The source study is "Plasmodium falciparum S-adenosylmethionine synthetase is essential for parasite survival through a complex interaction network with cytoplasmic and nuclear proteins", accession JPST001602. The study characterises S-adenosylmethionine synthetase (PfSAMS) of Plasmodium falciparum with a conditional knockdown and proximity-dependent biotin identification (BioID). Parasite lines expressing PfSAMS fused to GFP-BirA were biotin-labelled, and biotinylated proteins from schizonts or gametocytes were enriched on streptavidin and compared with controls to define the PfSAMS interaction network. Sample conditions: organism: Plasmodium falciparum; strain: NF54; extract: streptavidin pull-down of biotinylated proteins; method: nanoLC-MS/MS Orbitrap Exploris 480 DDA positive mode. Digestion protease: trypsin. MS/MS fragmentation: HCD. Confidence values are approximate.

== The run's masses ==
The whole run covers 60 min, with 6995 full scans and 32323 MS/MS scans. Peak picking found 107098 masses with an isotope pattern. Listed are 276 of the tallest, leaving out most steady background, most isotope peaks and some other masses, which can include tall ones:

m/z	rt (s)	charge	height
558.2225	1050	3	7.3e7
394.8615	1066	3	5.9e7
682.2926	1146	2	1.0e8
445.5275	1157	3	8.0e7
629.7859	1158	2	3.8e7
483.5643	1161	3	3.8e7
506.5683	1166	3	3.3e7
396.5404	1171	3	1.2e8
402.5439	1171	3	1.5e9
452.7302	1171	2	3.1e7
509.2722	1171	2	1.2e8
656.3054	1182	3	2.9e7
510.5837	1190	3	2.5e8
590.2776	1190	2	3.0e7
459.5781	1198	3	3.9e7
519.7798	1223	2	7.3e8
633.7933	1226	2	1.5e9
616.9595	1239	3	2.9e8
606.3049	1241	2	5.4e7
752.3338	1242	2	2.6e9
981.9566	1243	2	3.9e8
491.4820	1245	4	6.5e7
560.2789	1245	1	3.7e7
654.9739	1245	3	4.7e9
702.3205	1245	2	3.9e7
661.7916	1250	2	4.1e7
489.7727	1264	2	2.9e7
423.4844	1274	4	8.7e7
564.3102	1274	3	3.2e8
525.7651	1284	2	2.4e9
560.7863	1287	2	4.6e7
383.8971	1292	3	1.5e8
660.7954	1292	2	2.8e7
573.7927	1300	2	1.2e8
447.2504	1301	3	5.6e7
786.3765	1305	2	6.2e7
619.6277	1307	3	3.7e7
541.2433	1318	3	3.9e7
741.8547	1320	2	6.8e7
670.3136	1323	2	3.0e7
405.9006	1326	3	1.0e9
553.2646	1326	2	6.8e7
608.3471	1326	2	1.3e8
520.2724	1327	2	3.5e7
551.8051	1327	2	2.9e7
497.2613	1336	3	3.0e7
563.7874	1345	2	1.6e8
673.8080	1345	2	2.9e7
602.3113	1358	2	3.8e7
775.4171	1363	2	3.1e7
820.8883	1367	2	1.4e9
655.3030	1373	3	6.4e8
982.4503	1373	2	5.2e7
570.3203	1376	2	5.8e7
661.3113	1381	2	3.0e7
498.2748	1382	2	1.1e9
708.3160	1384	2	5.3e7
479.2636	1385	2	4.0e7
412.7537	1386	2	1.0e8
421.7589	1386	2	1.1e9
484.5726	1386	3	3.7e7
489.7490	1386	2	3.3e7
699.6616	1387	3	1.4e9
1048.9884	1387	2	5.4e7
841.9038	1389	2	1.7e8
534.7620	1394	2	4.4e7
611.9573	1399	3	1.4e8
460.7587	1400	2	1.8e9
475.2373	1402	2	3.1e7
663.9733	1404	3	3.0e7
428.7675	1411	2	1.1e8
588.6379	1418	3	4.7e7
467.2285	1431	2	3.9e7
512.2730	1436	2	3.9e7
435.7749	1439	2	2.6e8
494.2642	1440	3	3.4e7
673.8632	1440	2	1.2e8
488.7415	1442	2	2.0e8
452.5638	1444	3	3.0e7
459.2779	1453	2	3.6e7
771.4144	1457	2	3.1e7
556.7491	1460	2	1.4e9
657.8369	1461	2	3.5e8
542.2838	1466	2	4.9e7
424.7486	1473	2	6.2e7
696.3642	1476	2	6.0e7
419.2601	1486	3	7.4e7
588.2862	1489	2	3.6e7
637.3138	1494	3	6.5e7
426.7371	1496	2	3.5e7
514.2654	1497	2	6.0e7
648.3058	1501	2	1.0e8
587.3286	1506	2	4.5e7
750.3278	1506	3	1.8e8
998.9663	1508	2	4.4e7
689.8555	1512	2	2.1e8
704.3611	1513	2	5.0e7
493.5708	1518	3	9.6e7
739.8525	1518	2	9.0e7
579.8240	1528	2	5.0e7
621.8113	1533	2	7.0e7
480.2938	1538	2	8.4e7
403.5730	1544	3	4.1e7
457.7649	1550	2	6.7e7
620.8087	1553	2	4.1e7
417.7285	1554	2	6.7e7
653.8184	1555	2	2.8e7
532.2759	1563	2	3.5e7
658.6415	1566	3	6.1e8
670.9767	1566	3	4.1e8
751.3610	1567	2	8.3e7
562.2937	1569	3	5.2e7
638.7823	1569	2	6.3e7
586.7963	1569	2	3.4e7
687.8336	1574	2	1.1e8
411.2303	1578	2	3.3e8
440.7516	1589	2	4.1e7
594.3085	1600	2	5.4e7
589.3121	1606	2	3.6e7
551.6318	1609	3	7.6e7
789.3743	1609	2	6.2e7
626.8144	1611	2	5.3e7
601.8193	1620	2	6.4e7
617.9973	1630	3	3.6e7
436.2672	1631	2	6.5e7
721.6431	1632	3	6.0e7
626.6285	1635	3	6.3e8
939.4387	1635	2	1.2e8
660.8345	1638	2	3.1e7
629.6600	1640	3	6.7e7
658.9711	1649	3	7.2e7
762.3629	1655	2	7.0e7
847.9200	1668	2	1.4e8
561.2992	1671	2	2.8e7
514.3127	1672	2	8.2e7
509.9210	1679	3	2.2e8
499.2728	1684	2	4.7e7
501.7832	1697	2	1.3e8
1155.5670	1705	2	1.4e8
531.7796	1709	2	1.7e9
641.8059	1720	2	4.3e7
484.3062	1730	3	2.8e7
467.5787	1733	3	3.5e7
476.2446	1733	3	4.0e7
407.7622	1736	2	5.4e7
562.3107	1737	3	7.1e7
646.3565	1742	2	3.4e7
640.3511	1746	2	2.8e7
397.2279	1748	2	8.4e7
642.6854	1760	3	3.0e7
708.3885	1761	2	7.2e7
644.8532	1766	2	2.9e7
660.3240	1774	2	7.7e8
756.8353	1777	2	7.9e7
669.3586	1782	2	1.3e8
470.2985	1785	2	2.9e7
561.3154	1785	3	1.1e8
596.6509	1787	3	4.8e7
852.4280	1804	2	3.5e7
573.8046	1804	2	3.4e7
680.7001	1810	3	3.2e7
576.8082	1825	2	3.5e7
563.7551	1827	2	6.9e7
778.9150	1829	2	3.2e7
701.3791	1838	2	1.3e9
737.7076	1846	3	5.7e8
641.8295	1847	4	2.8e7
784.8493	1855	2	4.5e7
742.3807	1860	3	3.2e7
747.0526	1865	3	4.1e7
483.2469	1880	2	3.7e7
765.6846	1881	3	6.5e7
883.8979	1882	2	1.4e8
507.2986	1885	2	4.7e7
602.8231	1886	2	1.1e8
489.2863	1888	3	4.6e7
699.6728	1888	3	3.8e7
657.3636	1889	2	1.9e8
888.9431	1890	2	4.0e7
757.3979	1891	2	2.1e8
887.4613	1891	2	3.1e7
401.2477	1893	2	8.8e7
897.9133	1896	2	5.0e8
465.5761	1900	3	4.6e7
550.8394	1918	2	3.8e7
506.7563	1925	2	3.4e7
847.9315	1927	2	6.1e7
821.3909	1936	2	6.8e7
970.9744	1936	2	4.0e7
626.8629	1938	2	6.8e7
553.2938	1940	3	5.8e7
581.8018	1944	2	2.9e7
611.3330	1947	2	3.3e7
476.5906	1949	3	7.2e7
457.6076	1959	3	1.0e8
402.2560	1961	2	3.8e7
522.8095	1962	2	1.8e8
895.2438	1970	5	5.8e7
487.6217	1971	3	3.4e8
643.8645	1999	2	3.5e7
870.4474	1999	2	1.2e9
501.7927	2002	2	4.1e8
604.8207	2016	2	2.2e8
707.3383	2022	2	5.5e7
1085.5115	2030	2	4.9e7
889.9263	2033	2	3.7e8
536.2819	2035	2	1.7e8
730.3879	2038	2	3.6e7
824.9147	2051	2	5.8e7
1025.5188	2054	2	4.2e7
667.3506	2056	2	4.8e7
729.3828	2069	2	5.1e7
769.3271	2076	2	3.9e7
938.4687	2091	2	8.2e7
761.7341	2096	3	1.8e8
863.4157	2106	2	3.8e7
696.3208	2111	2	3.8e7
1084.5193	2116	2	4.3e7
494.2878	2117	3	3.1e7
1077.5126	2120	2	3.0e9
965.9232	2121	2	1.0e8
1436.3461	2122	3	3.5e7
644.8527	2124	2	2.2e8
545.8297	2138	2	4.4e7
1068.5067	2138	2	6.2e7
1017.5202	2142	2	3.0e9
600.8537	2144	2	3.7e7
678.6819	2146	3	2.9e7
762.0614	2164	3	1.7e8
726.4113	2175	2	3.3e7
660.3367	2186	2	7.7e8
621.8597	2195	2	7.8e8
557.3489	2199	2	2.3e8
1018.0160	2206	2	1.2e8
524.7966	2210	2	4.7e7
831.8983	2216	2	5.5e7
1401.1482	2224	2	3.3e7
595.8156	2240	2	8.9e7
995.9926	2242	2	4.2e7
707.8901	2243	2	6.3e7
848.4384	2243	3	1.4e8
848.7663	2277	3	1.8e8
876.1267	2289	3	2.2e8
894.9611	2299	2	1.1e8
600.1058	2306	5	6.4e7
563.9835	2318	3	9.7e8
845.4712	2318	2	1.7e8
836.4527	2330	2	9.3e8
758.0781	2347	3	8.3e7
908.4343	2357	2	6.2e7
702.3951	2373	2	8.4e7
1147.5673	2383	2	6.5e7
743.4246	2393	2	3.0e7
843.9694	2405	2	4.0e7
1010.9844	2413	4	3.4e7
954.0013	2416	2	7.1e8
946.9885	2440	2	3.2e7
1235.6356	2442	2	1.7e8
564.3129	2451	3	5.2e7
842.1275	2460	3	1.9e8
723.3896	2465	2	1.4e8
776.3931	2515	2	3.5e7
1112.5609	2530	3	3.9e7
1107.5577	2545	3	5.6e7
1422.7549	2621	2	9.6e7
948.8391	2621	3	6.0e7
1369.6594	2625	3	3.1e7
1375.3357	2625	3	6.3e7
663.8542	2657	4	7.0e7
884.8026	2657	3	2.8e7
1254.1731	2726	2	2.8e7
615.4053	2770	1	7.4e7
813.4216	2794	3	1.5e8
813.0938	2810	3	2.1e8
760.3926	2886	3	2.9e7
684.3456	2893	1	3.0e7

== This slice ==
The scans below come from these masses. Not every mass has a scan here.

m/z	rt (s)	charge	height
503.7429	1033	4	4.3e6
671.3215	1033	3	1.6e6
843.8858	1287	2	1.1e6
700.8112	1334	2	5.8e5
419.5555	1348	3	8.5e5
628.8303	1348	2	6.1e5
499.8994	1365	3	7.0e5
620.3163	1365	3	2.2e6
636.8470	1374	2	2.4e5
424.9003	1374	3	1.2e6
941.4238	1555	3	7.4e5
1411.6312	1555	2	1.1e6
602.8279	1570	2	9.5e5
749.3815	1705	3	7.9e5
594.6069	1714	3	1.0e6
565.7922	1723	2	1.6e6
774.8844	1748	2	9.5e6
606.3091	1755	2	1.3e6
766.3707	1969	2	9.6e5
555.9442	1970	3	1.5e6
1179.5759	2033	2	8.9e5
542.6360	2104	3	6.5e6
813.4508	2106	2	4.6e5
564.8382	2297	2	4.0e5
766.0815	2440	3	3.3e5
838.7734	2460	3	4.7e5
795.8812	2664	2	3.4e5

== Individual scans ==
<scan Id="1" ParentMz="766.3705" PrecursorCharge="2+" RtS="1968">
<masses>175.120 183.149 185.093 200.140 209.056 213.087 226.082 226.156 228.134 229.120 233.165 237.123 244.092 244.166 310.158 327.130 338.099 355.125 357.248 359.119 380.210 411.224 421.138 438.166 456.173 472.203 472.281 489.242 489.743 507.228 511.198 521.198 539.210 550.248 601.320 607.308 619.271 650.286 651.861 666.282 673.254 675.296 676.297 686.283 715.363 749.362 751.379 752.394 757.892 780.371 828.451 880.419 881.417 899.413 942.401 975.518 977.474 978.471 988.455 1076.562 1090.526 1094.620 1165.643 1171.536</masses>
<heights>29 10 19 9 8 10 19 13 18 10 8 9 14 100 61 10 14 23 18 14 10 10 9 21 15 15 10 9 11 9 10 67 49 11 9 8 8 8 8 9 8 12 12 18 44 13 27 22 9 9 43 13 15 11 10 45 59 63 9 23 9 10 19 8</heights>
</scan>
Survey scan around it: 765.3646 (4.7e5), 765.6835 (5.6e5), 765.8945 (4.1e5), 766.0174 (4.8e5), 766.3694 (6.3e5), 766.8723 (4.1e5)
Annotated peaks:
244.166,y2
357.248,y3
472.281,y4
601.320,y5
715.363,y6
828.451,y7
975.518,y8
1076.562,y9
226.082,b2
355.125,b3
456.173,b4
226.156,y2-H2O
209.056,b2-NH3
338.099,b3-NH3
438.166,b4-H2O
539.210,b5-H2O
686.283,b6-H2O
327.130,a3
359.119,int NED
472.203,int LNED
Interpretation: [-17.0265]-QNETTFLNEDLPK (99%)

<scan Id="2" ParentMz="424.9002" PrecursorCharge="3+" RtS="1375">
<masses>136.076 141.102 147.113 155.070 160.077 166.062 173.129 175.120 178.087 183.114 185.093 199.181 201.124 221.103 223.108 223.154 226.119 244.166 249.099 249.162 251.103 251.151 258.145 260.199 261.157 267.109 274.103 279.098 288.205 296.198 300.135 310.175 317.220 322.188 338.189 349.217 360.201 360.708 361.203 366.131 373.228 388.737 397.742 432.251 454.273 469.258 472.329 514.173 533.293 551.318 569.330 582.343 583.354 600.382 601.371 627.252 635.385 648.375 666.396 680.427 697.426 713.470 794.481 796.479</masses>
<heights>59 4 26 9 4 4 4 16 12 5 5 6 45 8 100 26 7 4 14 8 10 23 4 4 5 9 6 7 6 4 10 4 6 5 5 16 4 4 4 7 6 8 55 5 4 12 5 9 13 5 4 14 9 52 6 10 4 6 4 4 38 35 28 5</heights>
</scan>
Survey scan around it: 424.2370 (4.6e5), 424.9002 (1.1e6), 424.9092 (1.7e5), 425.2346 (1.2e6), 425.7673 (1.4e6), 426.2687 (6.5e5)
Annotated peaks:
147.113,y1
697.426,y6
349.217,y6++
794.481,y7
397.742,y7++
251.103,b2
366.131,b3
388.737,y7-H2O++
223.108,a2
279.098,int YD
551.318,int PPKLD
648.375,int PPPKLD
136.076,Imm-Y
Interpretation: SYDIPPPKLDK (99%)

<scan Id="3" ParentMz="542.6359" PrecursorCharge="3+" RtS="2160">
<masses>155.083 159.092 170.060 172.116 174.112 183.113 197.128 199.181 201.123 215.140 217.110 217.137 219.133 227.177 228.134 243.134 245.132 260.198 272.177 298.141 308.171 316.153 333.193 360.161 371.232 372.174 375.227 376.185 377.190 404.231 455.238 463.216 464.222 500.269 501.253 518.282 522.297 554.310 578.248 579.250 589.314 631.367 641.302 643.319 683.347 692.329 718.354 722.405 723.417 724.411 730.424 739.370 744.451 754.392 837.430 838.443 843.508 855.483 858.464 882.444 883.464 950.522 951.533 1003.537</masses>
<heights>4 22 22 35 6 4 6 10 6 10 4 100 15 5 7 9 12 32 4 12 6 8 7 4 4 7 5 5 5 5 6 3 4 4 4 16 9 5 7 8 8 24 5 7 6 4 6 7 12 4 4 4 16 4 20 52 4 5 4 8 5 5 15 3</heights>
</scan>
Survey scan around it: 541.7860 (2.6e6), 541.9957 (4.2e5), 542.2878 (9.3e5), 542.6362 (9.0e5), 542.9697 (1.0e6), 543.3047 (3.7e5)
Annotated peaks:
260.198,y2
518.282,y4
631.367,y5
744.451,y6
308.171,b3
455.238,b4
554.310,b5
683.347,b6
754.392,b7
882.444,b8
371.232,y3-H2O
500.269,y4-H2O
501.253,y4-NH3
855.483,y7-NH3
372.174,int LEE
376.185,int FVE
Interpretation: IGHFVEAQILEELK (99%)
Probably mixed in: MIDSIFDIK [z=2] - b2 245.132, b3 360.161, y6 722.405, y7 837.430, y8 950.522

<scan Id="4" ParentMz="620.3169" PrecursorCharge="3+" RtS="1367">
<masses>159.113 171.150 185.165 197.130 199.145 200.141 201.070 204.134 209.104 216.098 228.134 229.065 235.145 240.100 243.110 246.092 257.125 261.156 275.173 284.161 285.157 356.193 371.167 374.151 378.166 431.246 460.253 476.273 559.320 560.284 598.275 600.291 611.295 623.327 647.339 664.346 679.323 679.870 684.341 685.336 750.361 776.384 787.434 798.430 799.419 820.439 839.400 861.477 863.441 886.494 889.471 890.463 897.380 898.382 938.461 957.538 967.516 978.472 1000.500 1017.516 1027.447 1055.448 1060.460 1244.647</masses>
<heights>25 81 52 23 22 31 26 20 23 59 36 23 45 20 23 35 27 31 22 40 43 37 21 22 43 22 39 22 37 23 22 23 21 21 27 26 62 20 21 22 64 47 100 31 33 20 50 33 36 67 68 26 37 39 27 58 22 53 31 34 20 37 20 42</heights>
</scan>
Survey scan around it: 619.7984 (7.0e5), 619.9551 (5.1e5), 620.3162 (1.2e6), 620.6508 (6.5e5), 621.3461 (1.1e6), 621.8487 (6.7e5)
Annotated peaks:
261.156,y2
647.339,y5
776.384,y6
889.471,y7
1017.516,y8
1244.647,y10
246.092,b2
374.151,b3
1000.500,y8-NH3
798.430,y13-H2O++
229.065,b2-NH3
598.275,b5-NH3
Interpretation: MNQQINIQLEEEKNK (99%)

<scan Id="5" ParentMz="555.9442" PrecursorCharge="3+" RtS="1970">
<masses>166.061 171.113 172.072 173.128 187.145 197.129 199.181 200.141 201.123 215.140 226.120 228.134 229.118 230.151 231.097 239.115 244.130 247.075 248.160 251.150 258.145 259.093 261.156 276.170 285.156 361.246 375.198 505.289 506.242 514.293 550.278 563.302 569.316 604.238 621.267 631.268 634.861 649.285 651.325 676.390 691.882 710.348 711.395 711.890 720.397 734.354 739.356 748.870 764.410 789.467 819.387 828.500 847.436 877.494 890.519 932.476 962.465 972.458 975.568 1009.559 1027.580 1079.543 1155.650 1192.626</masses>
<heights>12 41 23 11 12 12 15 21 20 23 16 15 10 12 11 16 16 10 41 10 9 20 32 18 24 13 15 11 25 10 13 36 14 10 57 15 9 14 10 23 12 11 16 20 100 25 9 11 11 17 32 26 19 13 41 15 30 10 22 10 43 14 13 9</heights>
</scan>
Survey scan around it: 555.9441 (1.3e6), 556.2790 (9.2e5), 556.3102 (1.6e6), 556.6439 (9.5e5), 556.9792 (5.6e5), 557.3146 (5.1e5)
Annotated peaks:
261.156,y2
375.198,y3
506.242,y4
621.267,y5
734.354,y6
847.436,y7
962.465,y8
171.113,b2
819.387,b7
932.476,b8
244.130,y2-NH3
604.238,y5-NH3
739.356,y12-H2O++
Interpretation: GIEEFKDIIDMNNK (99%)
Probably mixed in: GGIGNIQHTLISDITK [z=3] - b3 228.134, y2 248.160, b4 285.156, y3 361.246, y5 563.302, y6 676.390, y8 890.519, y9 1027.580

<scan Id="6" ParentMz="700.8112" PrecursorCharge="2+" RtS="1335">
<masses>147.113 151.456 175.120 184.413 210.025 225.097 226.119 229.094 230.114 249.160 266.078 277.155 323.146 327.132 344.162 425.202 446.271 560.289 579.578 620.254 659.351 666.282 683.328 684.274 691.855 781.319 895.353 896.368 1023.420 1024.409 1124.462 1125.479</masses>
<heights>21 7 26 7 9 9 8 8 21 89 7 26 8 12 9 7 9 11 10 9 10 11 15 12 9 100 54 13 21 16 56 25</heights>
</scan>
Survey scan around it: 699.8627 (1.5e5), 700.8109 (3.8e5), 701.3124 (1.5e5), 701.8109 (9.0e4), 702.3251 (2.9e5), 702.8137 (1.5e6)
Annotated peaks:
175.120,y1
781.319,y6
895.353,y7
1023.420,y8
1124.462,y9
277.155,b2
249.160,a2
230.114,int TQ
Interpretation: YITQNPSMC[+57.0215]MR (99%)

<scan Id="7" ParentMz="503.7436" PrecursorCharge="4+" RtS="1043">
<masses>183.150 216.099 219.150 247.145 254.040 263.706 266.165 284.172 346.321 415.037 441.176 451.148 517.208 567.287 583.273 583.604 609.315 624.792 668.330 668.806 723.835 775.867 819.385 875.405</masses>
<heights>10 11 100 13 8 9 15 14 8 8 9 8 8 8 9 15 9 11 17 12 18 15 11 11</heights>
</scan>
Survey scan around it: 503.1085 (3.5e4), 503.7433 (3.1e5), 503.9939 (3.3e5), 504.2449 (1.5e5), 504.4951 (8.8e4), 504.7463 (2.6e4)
Annotated peaks:
284.172,y2
567.287,y9++
624.792,y10++
668.330,y11++
775.867,y13++
819.385,y14++
247.145,b2
723.835,y12-NH3++
219.150,a2
216.099,int QS
Interpretation: FVQSSQSDHEEINNLHK (90%)

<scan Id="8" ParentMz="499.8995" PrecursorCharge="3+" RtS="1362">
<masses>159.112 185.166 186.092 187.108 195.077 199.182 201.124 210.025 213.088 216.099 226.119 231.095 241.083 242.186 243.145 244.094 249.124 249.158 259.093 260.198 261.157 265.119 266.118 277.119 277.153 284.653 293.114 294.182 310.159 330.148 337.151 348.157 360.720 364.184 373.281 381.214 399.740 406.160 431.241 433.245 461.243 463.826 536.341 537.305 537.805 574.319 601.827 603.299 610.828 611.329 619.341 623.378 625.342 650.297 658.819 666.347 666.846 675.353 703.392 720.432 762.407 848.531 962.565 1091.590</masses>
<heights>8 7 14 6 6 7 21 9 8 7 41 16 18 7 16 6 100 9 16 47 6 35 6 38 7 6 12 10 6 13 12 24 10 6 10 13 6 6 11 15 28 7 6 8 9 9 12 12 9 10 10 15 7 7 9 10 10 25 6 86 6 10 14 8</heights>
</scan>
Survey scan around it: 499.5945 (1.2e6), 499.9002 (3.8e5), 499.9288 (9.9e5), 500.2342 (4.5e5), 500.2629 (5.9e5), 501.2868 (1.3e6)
Annotated peaks: none
Interpretation: none found
Several fragments fit a peptide of similar m/z: FEEENKPSYILK [z=3] - y2 260.198, b2 277.119, y3 373.281, b3 406.160, y4 536.341, y5 623.378, y6 720.432, y8 962.565

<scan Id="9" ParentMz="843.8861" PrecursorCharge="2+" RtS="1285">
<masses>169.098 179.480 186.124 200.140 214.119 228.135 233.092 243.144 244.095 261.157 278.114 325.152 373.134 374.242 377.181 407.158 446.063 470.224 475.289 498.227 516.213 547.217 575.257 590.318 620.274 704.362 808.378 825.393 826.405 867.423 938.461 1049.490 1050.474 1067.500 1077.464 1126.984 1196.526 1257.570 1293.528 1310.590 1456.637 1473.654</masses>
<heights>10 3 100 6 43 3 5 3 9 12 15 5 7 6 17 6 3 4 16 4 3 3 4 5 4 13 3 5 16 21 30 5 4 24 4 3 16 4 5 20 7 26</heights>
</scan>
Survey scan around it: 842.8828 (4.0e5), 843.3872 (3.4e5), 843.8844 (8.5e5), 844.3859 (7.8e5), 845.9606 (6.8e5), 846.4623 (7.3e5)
Annotated peaks:
261.157,y2
374.242,y3
475.289,y4
590.318,y5
704.362,y6
867.423,y7
938.461,y8
1067.500,y9
1310.590,y11
1473.654,y12
214.119,b2
377.181,b3
620.274,b5
243.144,y2-H2O
1049.490,y9-H2O
1050.474,y9-NH3
1456.637,y12-NH3
186.124,a2
200.140,int LN-CO
228.135,int LN
244.095,int NE
278.114,int YN
373.134,int NEE
407.158,int YNE
Interpretation: NVYNEEAYNDTLNK (99%)

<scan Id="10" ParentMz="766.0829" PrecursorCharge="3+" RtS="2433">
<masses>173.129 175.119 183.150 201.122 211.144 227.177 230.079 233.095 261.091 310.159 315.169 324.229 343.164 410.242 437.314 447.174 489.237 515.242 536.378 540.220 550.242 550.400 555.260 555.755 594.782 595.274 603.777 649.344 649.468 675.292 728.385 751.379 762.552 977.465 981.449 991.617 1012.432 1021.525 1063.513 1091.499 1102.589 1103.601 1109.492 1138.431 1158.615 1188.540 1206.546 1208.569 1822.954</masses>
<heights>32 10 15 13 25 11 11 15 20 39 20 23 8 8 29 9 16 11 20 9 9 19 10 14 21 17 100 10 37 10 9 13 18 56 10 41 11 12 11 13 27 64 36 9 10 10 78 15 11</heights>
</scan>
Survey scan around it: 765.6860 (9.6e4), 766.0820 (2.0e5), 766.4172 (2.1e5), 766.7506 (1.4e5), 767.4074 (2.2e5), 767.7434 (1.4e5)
Annotated peaks:
1012.432,y8
1109.492,y9
1206.546,y10
603.777,y10++
728.385,y19+++
211.144,b2
324.229,b3
437.314,b4
550.400,b5
649.468,b6
762.552,b7
991.617,b9
1188.540,y10-H2O
183.150,a2
227.177,int LI
230.079,int ND
343.164,int LND
Interpretation: IPLIIVLNDVPPTDEYYGHK (98%)

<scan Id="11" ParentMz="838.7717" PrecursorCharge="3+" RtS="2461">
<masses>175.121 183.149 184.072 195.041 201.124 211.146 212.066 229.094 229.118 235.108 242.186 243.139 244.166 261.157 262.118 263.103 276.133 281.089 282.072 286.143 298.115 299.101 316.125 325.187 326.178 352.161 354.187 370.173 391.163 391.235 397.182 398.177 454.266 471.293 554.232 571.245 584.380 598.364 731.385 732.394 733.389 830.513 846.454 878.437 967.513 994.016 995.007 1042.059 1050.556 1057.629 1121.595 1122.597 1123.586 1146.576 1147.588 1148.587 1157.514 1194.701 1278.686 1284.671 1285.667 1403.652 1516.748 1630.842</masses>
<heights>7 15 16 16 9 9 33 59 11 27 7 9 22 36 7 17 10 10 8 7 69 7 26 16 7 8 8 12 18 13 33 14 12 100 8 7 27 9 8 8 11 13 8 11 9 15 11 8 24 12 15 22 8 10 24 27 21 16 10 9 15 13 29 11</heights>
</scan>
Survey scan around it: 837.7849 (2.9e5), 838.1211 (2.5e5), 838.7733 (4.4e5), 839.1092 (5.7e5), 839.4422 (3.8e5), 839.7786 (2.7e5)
Annotated peaks:
261.157,y2
471.293,y4
584.380,y5
830.513,y7
1057.629,y9
1194.701,y10
994.016,y17++
1050.556,y18++
229.094,b2
316.125,b3
454.266,y4-NH3
1042.059,y18-NH3++
212.066,b2-NH3
298.115,b3-H2O
299.101,b3-NH3
397.182,b4-H2O
183.149,int LP-CO
201.124,int LS
211.146,int LP
235.108,int SF
262.118,int FN
325.187,int PLN
Interpretation: NNSVLSEESFNVHNIFVLPLNK (90%)
Probably mixed in: DFQYFQLENVFPK [z=2] - y2 244.166, b2 263.103, b3 391.163, y3 391.235, y6 733.389, y9 1121.595, y10 1284.671

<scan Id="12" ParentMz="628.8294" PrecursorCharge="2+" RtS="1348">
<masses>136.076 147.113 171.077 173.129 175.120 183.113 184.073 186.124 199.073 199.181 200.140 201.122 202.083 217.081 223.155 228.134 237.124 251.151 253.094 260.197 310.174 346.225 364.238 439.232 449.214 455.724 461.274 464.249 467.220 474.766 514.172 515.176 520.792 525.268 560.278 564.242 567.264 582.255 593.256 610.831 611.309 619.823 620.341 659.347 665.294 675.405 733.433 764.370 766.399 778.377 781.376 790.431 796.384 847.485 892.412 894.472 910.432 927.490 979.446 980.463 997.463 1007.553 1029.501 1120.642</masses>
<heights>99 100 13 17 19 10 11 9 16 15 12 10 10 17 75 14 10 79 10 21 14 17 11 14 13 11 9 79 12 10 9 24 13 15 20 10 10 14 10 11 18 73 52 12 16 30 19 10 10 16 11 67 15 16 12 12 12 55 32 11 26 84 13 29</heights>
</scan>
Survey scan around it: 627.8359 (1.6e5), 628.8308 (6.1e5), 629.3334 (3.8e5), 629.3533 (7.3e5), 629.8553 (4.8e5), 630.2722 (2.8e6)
Annotated peaks:
147.113,y1
260.197,y2
461.274,y4
675.405,y6
790.431,y7
927.490,y8
464.249,y8++
520.792,y9++
217.081,b2
467.220,b4
582.255,b5
796.384,b7
910.432,b8
455.724,b8++
997.463,b9
199.073,b2-H2O
449.214,b4-H2O
564.242,b5-H2O
665.294,b6-H2O
778.377,b7-H2O
892.412,b8-H2O
979.446,b9-H2O
439.232,a4
619.823,p-H2O++
173.129,int SI-CO
183.113,int SI-H2O
184.073,int NS-H2O
200.140,int IN-CO
201.122,int SI
202.083,int NS
228.134,int IN
253.094,int HD
Interpretation: ESIHDTINSLK (99%)
Probably mixed in: HLLQQINTYK [z=2] - b2 251.151, y2 310.174, y4 525.268, b6 733.433, b7 847.485, y7 894.472, y8 1007.553, y9 1120.642

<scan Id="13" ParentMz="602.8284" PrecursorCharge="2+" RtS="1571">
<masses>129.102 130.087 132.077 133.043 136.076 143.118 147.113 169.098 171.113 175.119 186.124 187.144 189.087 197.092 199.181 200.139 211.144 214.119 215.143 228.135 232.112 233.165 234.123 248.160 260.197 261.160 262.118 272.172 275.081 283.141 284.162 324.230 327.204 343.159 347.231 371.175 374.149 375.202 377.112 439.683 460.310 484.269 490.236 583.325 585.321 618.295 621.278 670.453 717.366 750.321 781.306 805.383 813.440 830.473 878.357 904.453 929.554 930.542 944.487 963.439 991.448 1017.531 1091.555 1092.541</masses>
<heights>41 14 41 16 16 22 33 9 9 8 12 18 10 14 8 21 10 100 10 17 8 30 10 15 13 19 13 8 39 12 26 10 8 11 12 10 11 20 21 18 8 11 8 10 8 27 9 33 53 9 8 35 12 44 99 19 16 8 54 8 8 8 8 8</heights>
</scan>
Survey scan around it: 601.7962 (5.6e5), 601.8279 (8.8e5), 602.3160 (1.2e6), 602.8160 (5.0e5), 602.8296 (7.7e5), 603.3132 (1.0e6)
Annotated peaks:
175.119,y1
490.236,y4
618.295,y5
717.366,y6
944.487,y8
1091.555,y9
261.160,b2
375.202,b3
233.165,a2
Interpretation: IFNIVQNNSR (99%)

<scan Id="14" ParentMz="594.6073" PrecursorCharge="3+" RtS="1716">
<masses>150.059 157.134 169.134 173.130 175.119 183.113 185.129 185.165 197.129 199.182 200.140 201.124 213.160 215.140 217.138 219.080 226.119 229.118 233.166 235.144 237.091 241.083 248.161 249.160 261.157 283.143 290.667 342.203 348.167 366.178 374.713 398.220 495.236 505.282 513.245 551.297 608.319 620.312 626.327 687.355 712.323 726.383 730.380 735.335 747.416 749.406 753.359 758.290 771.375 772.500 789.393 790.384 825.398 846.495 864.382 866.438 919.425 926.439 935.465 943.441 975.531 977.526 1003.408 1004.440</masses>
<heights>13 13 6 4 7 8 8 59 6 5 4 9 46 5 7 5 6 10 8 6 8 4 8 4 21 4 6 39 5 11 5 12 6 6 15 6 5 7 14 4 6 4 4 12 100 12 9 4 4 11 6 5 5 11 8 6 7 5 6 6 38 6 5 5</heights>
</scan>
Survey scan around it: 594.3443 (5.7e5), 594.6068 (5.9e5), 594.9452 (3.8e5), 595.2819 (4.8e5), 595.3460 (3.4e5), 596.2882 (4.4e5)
Annotated peaks:
261.157,y2
505.282,y4
620.312,y5
735.335,y6
864.382,y7
229.118,b2
366.178,b3
513.245,b4
626.327,b5
789.393,b6
348.167,b3-H2O
495.236,b4-H2O
608.319,b5-H2O
771.375,b6-H2O
201.124,a2
Interpretation: EVHFIYEEDDMINK (99%)

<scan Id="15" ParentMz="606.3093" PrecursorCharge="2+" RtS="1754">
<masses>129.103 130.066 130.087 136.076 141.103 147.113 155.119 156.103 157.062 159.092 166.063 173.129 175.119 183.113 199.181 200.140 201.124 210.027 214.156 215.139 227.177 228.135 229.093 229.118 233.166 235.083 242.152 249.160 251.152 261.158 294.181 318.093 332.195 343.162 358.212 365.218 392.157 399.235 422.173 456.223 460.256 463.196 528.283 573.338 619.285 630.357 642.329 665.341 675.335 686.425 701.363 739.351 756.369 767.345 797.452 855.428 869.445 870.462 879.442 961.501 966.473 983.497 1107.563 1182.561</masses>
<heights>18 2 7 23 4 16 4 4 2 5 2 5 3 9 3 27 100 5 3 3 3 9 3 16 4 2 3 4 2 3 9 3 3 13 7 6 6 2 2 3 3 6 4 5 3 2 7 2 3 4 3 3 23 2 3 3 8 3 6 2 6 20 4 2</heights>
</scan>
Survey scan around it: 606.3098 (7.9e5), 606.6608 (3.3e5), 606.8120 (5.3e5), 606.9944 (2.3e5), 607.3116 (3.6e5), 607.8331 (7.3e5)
Annotated peaks:
147.113,y1
294.181,y2
365.218,y3
528.283,y4
642.329,y5
756.369,y6
869.445,y7
983.497,y8
229.118,b2
343.162,b3
129.103,y1-H2O
130.087,y1-NH3
966.473,y8-NH3
201.124,a2
200.140,int IN-CO
228.135,int IN
229.093,int NN
392.157,int NNY
456.223,int NINN
463.196,int NNYA
136.076,Imm-Y
Interpretation: DININNYAFK (99%)

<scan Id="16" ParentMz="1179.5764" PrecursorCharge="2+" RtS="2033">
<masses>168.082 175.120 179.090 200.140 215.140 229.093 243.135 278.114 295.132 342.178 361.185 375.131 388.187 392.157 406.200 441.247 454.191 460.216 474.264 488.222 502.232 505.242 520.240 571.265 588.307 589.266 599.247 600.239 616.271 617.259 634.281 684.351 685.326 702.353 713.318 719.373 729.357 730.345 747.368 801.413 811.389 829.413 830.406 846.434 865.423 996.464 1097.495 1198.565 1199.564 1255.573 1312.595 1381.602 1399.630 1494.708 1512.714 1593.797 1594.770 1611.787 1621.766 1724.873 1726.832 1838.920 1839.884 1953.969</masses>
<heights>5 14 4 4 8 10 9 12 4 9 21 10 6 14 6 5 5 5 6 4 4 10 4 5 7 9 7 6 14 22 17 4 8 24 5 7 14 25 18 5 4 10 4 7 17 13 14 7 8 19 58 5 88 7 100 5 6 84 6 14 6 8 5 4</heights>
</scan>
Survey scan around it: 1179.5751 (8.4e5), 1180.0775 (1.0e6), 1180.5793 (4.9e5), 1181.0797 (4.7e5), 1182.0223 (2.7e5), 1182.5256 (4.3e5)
Annotated peaks:
175.120,y1
361.185,y3
474.264,y4
588.307,y5
702.353,y6
865.423,y7
996.464,y8
1097.495,y9
1198.565,y10
1255.573,y11
1312.595,y12
1399.630,y13
1512.714,y14
1611.787,y15
1724.873,y16
1838.920,y17
243.135,b2
406.200,b3
520.240,b4
634.281,b5
747.368,b6
846.434,b7
684.351,y6-H2O
685.326,y6-NH3
1381.602,y13-H2O
1494.708,y14-H2O
1593.797,y15-H2O
1594.770,y15-NH3
388.187,b3-H2O
502.232,b4-H2O
616.271,b5-H2O
617.259,b5-NH3
729.357,b6-H2O
730.345,b6-NH3
829.413,b7-NH3
215.140,a2
719.373,a6
229.093,int NN
278.114,int YN
342.178,int NNI
392.157,int YNN
441.247,int NNIV
505.242,int LYNN
1199.564,y10 isotope
Interpretation: ELYNNIVLSGGTTMYNNIGER (99%)

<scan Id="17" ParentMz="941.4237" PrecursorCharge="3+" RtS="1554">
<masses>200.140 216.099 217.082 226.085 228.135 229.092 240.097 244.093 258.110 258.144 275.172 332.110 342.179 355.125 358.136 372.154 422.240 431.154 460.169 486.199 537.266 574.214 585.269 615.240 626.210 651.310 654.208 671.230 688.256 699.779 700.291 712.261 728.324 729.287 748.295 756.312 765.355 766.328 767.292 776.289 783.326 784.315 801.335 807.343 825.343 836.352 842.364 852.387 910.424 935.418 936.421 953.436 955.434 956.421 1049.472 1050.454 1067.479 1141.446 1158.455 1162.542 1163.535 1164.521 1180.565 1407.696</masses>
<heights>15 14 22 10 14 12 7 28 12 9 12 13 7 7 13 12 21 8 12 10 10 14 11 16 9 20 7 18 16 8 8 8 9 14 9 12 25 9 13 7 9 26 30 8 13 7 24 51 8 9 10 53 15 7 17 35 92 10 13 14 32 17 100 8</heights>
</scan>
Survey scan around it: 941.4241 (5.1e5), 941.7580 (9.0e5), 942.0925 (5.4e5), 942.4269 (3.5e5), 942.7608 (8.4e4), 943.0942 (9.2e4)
Annotated peaks:
275.172,y2
422.240,y3
537.266,y4
651.310,y5
765.355,y6
852.387,y7
953.436,y8
1067.479,y9
1180.565,y10
1407.696,y12
217.082,b2
332.110,b3
460.169,b4
574.214,b5
688.256,b6
801.335,b7
258.144,y2-NH3
1049.472,y9-H2O
1050.454,y9-NH3
1162.542,y10-H2O
1163.535,y10-NH3
671.230,b6-NH3
783.326,b7-H2O
784.315,b7-NH3
1141.446,b10-NH3
935.418,p-H2O+++
200.140,int NI-CO
216.099,int NT
228.135,int NI
229.092,int NN
240.097,int EQ-H2O
244.093,int DQ
258.110,int EQ
342.179,int NNI
358.136,int DQN
372.154,int NEQ
431.154,int SNND
486.199,int NNEQ
Interpretation: SEDQNNINNEQENILNTSNNDFQK (99%)

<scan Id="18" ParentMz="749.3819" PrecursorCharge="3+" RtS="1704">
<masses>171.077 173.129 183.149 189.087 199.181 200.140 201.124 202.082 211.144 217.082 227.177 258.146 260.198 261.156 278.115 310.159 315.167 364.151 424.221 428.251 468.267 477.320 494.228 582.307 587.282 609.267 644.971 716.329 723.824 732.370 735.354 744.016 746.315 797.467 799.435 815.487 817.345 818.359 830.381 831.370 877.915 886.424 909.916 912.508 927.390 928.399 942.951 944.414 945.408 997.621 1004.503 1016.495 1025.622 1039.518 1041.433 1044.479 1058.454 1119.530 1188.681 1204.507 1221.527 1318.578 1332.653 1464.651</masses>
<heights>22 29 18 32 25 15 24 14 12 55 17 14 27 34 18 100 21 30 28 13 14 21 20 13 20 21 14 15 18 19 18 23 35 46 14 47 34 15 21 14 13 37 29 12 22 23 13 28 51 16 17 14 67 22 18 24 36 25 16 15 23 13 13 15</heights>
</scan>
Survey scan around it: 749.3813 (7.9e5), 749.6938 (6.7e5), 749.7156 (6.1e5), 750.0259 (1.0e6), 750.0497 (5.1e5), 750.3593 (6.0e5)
Annotated peaks:
261.156,y2
424.221,y3
587.282,y4
716.329,y5
830.381,y6
944.414,y7
1058.454,y8
1221.527,y9
227.177,b2
477.320,b4
815.487,b8
1025.622,b10
1188.681,b11
927.390,y7-NH3
1041.433,y8-NH3
1204.507,y9-NH3
797.467,b8-H2O
199.181,a2
997.621,a10
928.399,y7-NH3 isotope
Interpretation: ILLHPGPSPLYNNNEYYNK (99%)

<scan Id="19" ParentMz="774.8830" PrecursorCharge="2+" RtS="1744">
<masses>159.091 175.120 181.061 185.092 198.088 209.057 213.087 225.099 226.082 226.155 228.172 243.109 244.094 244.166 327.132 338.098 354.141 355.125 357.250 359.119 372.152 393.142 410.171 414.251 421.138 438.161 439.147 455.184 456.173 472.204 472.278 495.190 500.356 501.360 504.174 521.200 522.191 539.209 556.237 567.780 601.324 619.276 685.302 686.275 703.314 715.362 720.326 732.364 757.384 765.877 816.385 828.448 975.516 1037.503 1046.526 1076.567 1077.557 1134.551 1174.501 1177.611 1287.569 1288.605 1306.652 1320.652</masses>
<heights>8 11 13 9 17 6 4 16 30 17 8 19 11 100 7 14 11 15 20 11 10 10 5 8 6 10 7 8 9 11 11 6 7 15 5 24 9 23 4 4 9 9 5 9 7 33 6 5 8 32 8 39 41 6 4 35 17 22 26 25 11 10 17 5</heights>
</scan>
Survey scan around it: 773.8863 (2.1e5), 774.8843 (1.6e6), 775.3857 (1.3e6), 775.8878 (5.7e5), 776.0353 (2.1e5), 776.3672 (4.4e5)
Relative to scan 1, the neutral mass is about 17.03 Da heavier. The peaks in common include that scan's y2, y3, y4, y5, y6, y7, y8 and y9. Shifted by that mass: that scan's b2 to 243.109, b3 to 372.152.
Annotated peaks:
244.166,y2
357.250,y3
472.278,y4
601.324,y5
715.362,y6
828.448,y7
975.516,y8
1076.567,y9
1177.611,y10
1306.652,y11
243.109,b2
372.152,b3
226.155,y2-H2O
225.099,b2-H2O
226.082,b2-NH3
354.141,b3-H2O
355.125,b3-NH3
456.173,b4-NH3
556.237,b5-H2O
816.385,b7-H2O
1174.501,b10-H2O
765.877,p-H2O++
244.094,int NE
359.119,int NED
472.204,int LNED
Interpretation: QNETTFLNEDLPK (99%)

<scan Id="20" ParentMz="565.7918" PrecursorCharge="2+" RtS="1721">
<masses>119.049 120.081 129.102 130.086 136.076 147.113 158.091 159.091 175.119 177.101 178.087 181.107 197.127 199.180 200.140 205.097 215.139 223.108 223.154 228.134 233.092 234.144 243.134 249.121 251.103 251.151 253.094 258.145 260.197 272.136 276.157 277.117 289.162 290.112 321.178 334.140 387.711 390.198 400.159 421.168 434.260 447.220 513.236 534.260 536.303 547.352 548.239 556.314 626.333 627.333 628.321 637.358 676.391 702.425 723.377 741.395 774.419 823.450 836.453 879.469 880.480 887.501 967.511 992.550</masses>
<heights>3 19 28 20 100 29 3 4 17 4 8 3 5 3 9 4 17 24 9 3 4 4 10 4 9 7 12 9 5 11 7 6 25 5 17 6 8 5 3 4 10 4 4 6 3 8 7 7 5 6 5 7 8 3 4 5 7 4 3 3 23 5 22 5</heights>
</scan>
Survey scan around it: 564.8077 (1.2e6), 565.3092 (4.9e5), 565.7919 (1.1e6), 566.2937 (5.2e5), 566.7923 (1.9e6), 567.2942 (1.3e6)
Annotated peaks:
147.113,y1
234.144,y2
321.178,y3
434.260,y4
547.352,y5
676.391,y6
823.450,y7
880.480,y8
967.511,y9
251.103,b2
129.102,y1-H2O
130.086,y1-NH3
233.092,b2-H2O
290.112,b3-H2O
223.108,a2
177.101,int GF-CO
205.097,int GF
215.139,int EI-CO
243.134,int EI
277.117,int FE
334.140,int GFE
120.081,Imm-F
136.076,Imm-Y
Interpretation: YSGFEIISSK (99%)

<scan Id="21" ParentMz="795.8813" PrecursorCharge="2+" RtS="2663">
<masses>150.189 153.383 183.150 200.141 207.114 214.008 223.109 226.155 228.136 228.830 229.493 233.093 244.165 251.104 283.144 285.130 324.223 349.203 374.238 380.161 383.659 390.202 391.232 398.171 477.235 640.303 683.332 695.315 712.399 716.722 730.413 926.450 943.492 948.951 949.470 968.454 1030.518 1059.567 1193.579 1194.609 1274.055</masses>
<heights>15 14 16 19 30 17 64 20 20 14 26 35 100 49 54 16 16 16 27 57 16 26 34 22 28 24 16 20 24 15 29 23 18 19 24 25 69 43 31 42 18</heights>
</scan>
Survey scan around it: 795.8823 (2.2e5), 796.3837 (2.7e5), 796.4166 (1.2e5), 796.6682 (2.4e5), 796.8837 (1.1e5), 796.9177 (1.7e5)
Annotated peaks:
244.165,y2
391.232,y3
683.332,y5
943.492,y7
1030.518,y8
1193.579,y9
251.104,b2
398.171,b3
226.155,y2-H2O
390.202,y6-NH3++
926.450,y7-NH3
233.093,b2-H2O
380.161,b3-H2O
223.109,a2
477.235,int SFIE
Interpretation: YSFYSFIEYFPK (99%)

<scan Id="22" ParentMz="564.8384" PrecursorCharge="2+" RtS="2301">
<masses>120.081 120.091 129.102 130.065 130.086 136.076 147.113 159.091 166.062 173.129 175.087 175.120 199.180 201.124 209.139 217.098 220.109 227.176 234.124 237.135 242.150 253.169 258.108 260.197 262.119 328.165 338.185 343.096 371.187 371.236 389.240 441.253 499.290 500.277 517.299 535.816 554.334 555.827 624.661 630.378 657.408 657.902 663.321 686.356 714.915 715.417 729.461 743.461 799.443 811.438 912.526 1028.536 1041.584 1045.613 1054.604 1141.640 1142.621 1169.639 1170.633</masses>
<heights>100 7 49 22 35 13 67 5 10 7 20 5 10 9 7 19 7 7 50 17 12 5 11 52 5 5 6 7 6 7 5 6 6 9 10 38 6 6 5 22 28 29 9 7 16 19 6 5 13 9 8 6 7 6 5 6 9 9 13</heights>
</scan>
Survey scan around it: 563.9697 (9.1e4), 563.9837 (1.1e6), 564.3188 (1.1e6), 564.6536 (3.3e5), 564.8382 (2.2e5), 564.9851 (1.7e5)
Annotated peaks:
147.113,y1
260.197,y2
389.240,y3
517.299,y4
630.378,y5
242.150,b2
499.290,b4
129.102,y1-H2O
130.086,y1-NH3
500.277,y4-NH3
555.827,p-H2O++
Interpretation: LQKEIQELK (50%) / LQEKIQELK (35%)
More than one sequence is compatible with the scan.

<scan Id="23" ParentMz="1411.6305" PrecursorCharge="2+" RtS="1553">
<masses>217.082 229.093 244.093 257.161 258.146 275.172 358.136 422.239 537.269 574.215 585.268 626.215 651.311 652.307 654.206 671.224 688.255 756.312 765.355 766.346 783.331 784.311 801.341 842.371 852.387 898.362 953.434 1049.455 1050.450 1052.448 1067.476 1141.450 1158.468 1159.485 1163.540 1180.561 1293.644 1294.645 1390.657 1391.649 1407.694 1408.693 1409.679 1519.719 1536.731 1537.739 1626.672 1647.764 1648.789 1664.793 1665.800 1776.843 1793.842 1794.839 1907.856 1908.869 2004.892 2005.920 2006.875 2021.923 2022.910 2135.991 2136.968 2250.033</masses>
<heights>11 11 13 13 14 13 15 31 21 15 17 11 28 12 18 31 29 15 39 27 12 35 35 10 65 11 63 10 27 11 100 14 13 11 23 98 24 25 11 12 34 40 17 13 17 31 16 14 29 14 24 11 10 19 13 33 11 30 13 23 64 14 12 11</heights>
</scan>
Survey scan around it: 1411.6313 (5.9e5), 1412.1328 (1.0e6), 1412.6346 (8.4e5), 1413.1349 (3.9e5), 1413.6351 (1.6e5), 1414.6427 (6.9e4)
Same neutral mass as scan 17, at another charge and at about the same time. The peaks in common include scan 17's y4, y5, y6, y7, y8, y9, y10 and y12.
Annotated peaks:
275.172,y2
422.239,y3
537.269,y4
651.311,y5
765.355,y6
852.387,y7
953.434,y8
1067.476,y9
1180.561,y10
1293.644,y11
1407.694,y12
1536.731,y13
1664.793,y14
1793.842,y15
2021.923,y17
217.082,b2
574.215,b5
688.255,b6
801.341,b7
1158.468,b10
257.161,y2-H2O
258.146,y2-NH3
1050.450,y9-NH3
1163.540,y10-NH3
1390.657,y12-NH3
1519.719,y13-NH3
1647.764,y14-NH3
2004.892,y17-NH3
671.224,b6-NH3
783.331,b7-H2O
784.311,b7-NH3
898.362,b8-NH3
1141.450,b10-NH3
229.093,int NN
244.093,int DQ
358.136,int DQN
1294.645,y11 isotope
1408.693,y12 isotope
1537.739,y13 isotope
1665.800,y14 isotope
1794.839,y15 isotope
Interpretation: SEDQNNINNEQENILNTSNNDFQK (99%)

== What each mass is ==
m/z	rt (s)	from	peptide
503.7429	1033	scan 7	FVQSSQSDHEEINNLHK
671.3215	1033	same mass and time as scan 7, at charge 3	FVQSSQSDHEEINNLHK
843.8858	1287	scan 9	NVYNEEAYNDTLNK
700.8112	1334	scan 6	YITQNPSMC[+57.0215]MR
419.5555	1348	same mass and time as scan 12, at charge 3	ESIHDTINSLK
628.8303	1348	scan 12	ESIHDTINSLK
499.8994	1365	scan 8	no label
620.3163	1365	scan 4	MNQQINIQLEEEKNK
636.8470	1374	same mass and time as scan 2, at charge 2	SYDIPPPKLDK
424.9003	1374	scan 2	SYDIPPPKLDK
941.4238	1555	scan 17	SEDQNNINNEQENILNTSNNDFQK
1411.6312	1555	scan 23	SEDQNNINNEQENILNTSNNDFQK
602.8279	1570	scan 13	IFNIVQNNSR
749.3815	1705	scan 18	ILLHPGPSPLYNNNEYYNK
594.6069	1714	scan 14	EVHFIYEEDDMINK
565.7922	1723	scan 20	YSGFEIISSK
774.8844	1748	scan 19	QNETTFLNEDLPK
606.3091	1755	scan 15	DININNYAFK
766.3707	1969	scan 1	[-17.0265]-QNETTFLNEDLPK
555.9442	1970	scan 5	GIEEFKDIIDMNNK
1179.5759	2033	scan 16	ELYNNIVLSGGTTMYNNIGER
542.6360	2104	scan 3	IGHFVEAQILEELK
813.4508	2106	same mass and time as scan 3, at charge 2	IGHFVEAQILEELK
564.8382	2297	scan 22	LQKEIQELK (uncertain)
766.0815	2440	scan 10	IPLIIVLNDVPPTDEYYGHK
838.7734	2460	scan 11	NNSVLSEESFNVHNIFVLPLNK
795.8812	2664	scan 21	YSFYSFIEYFPK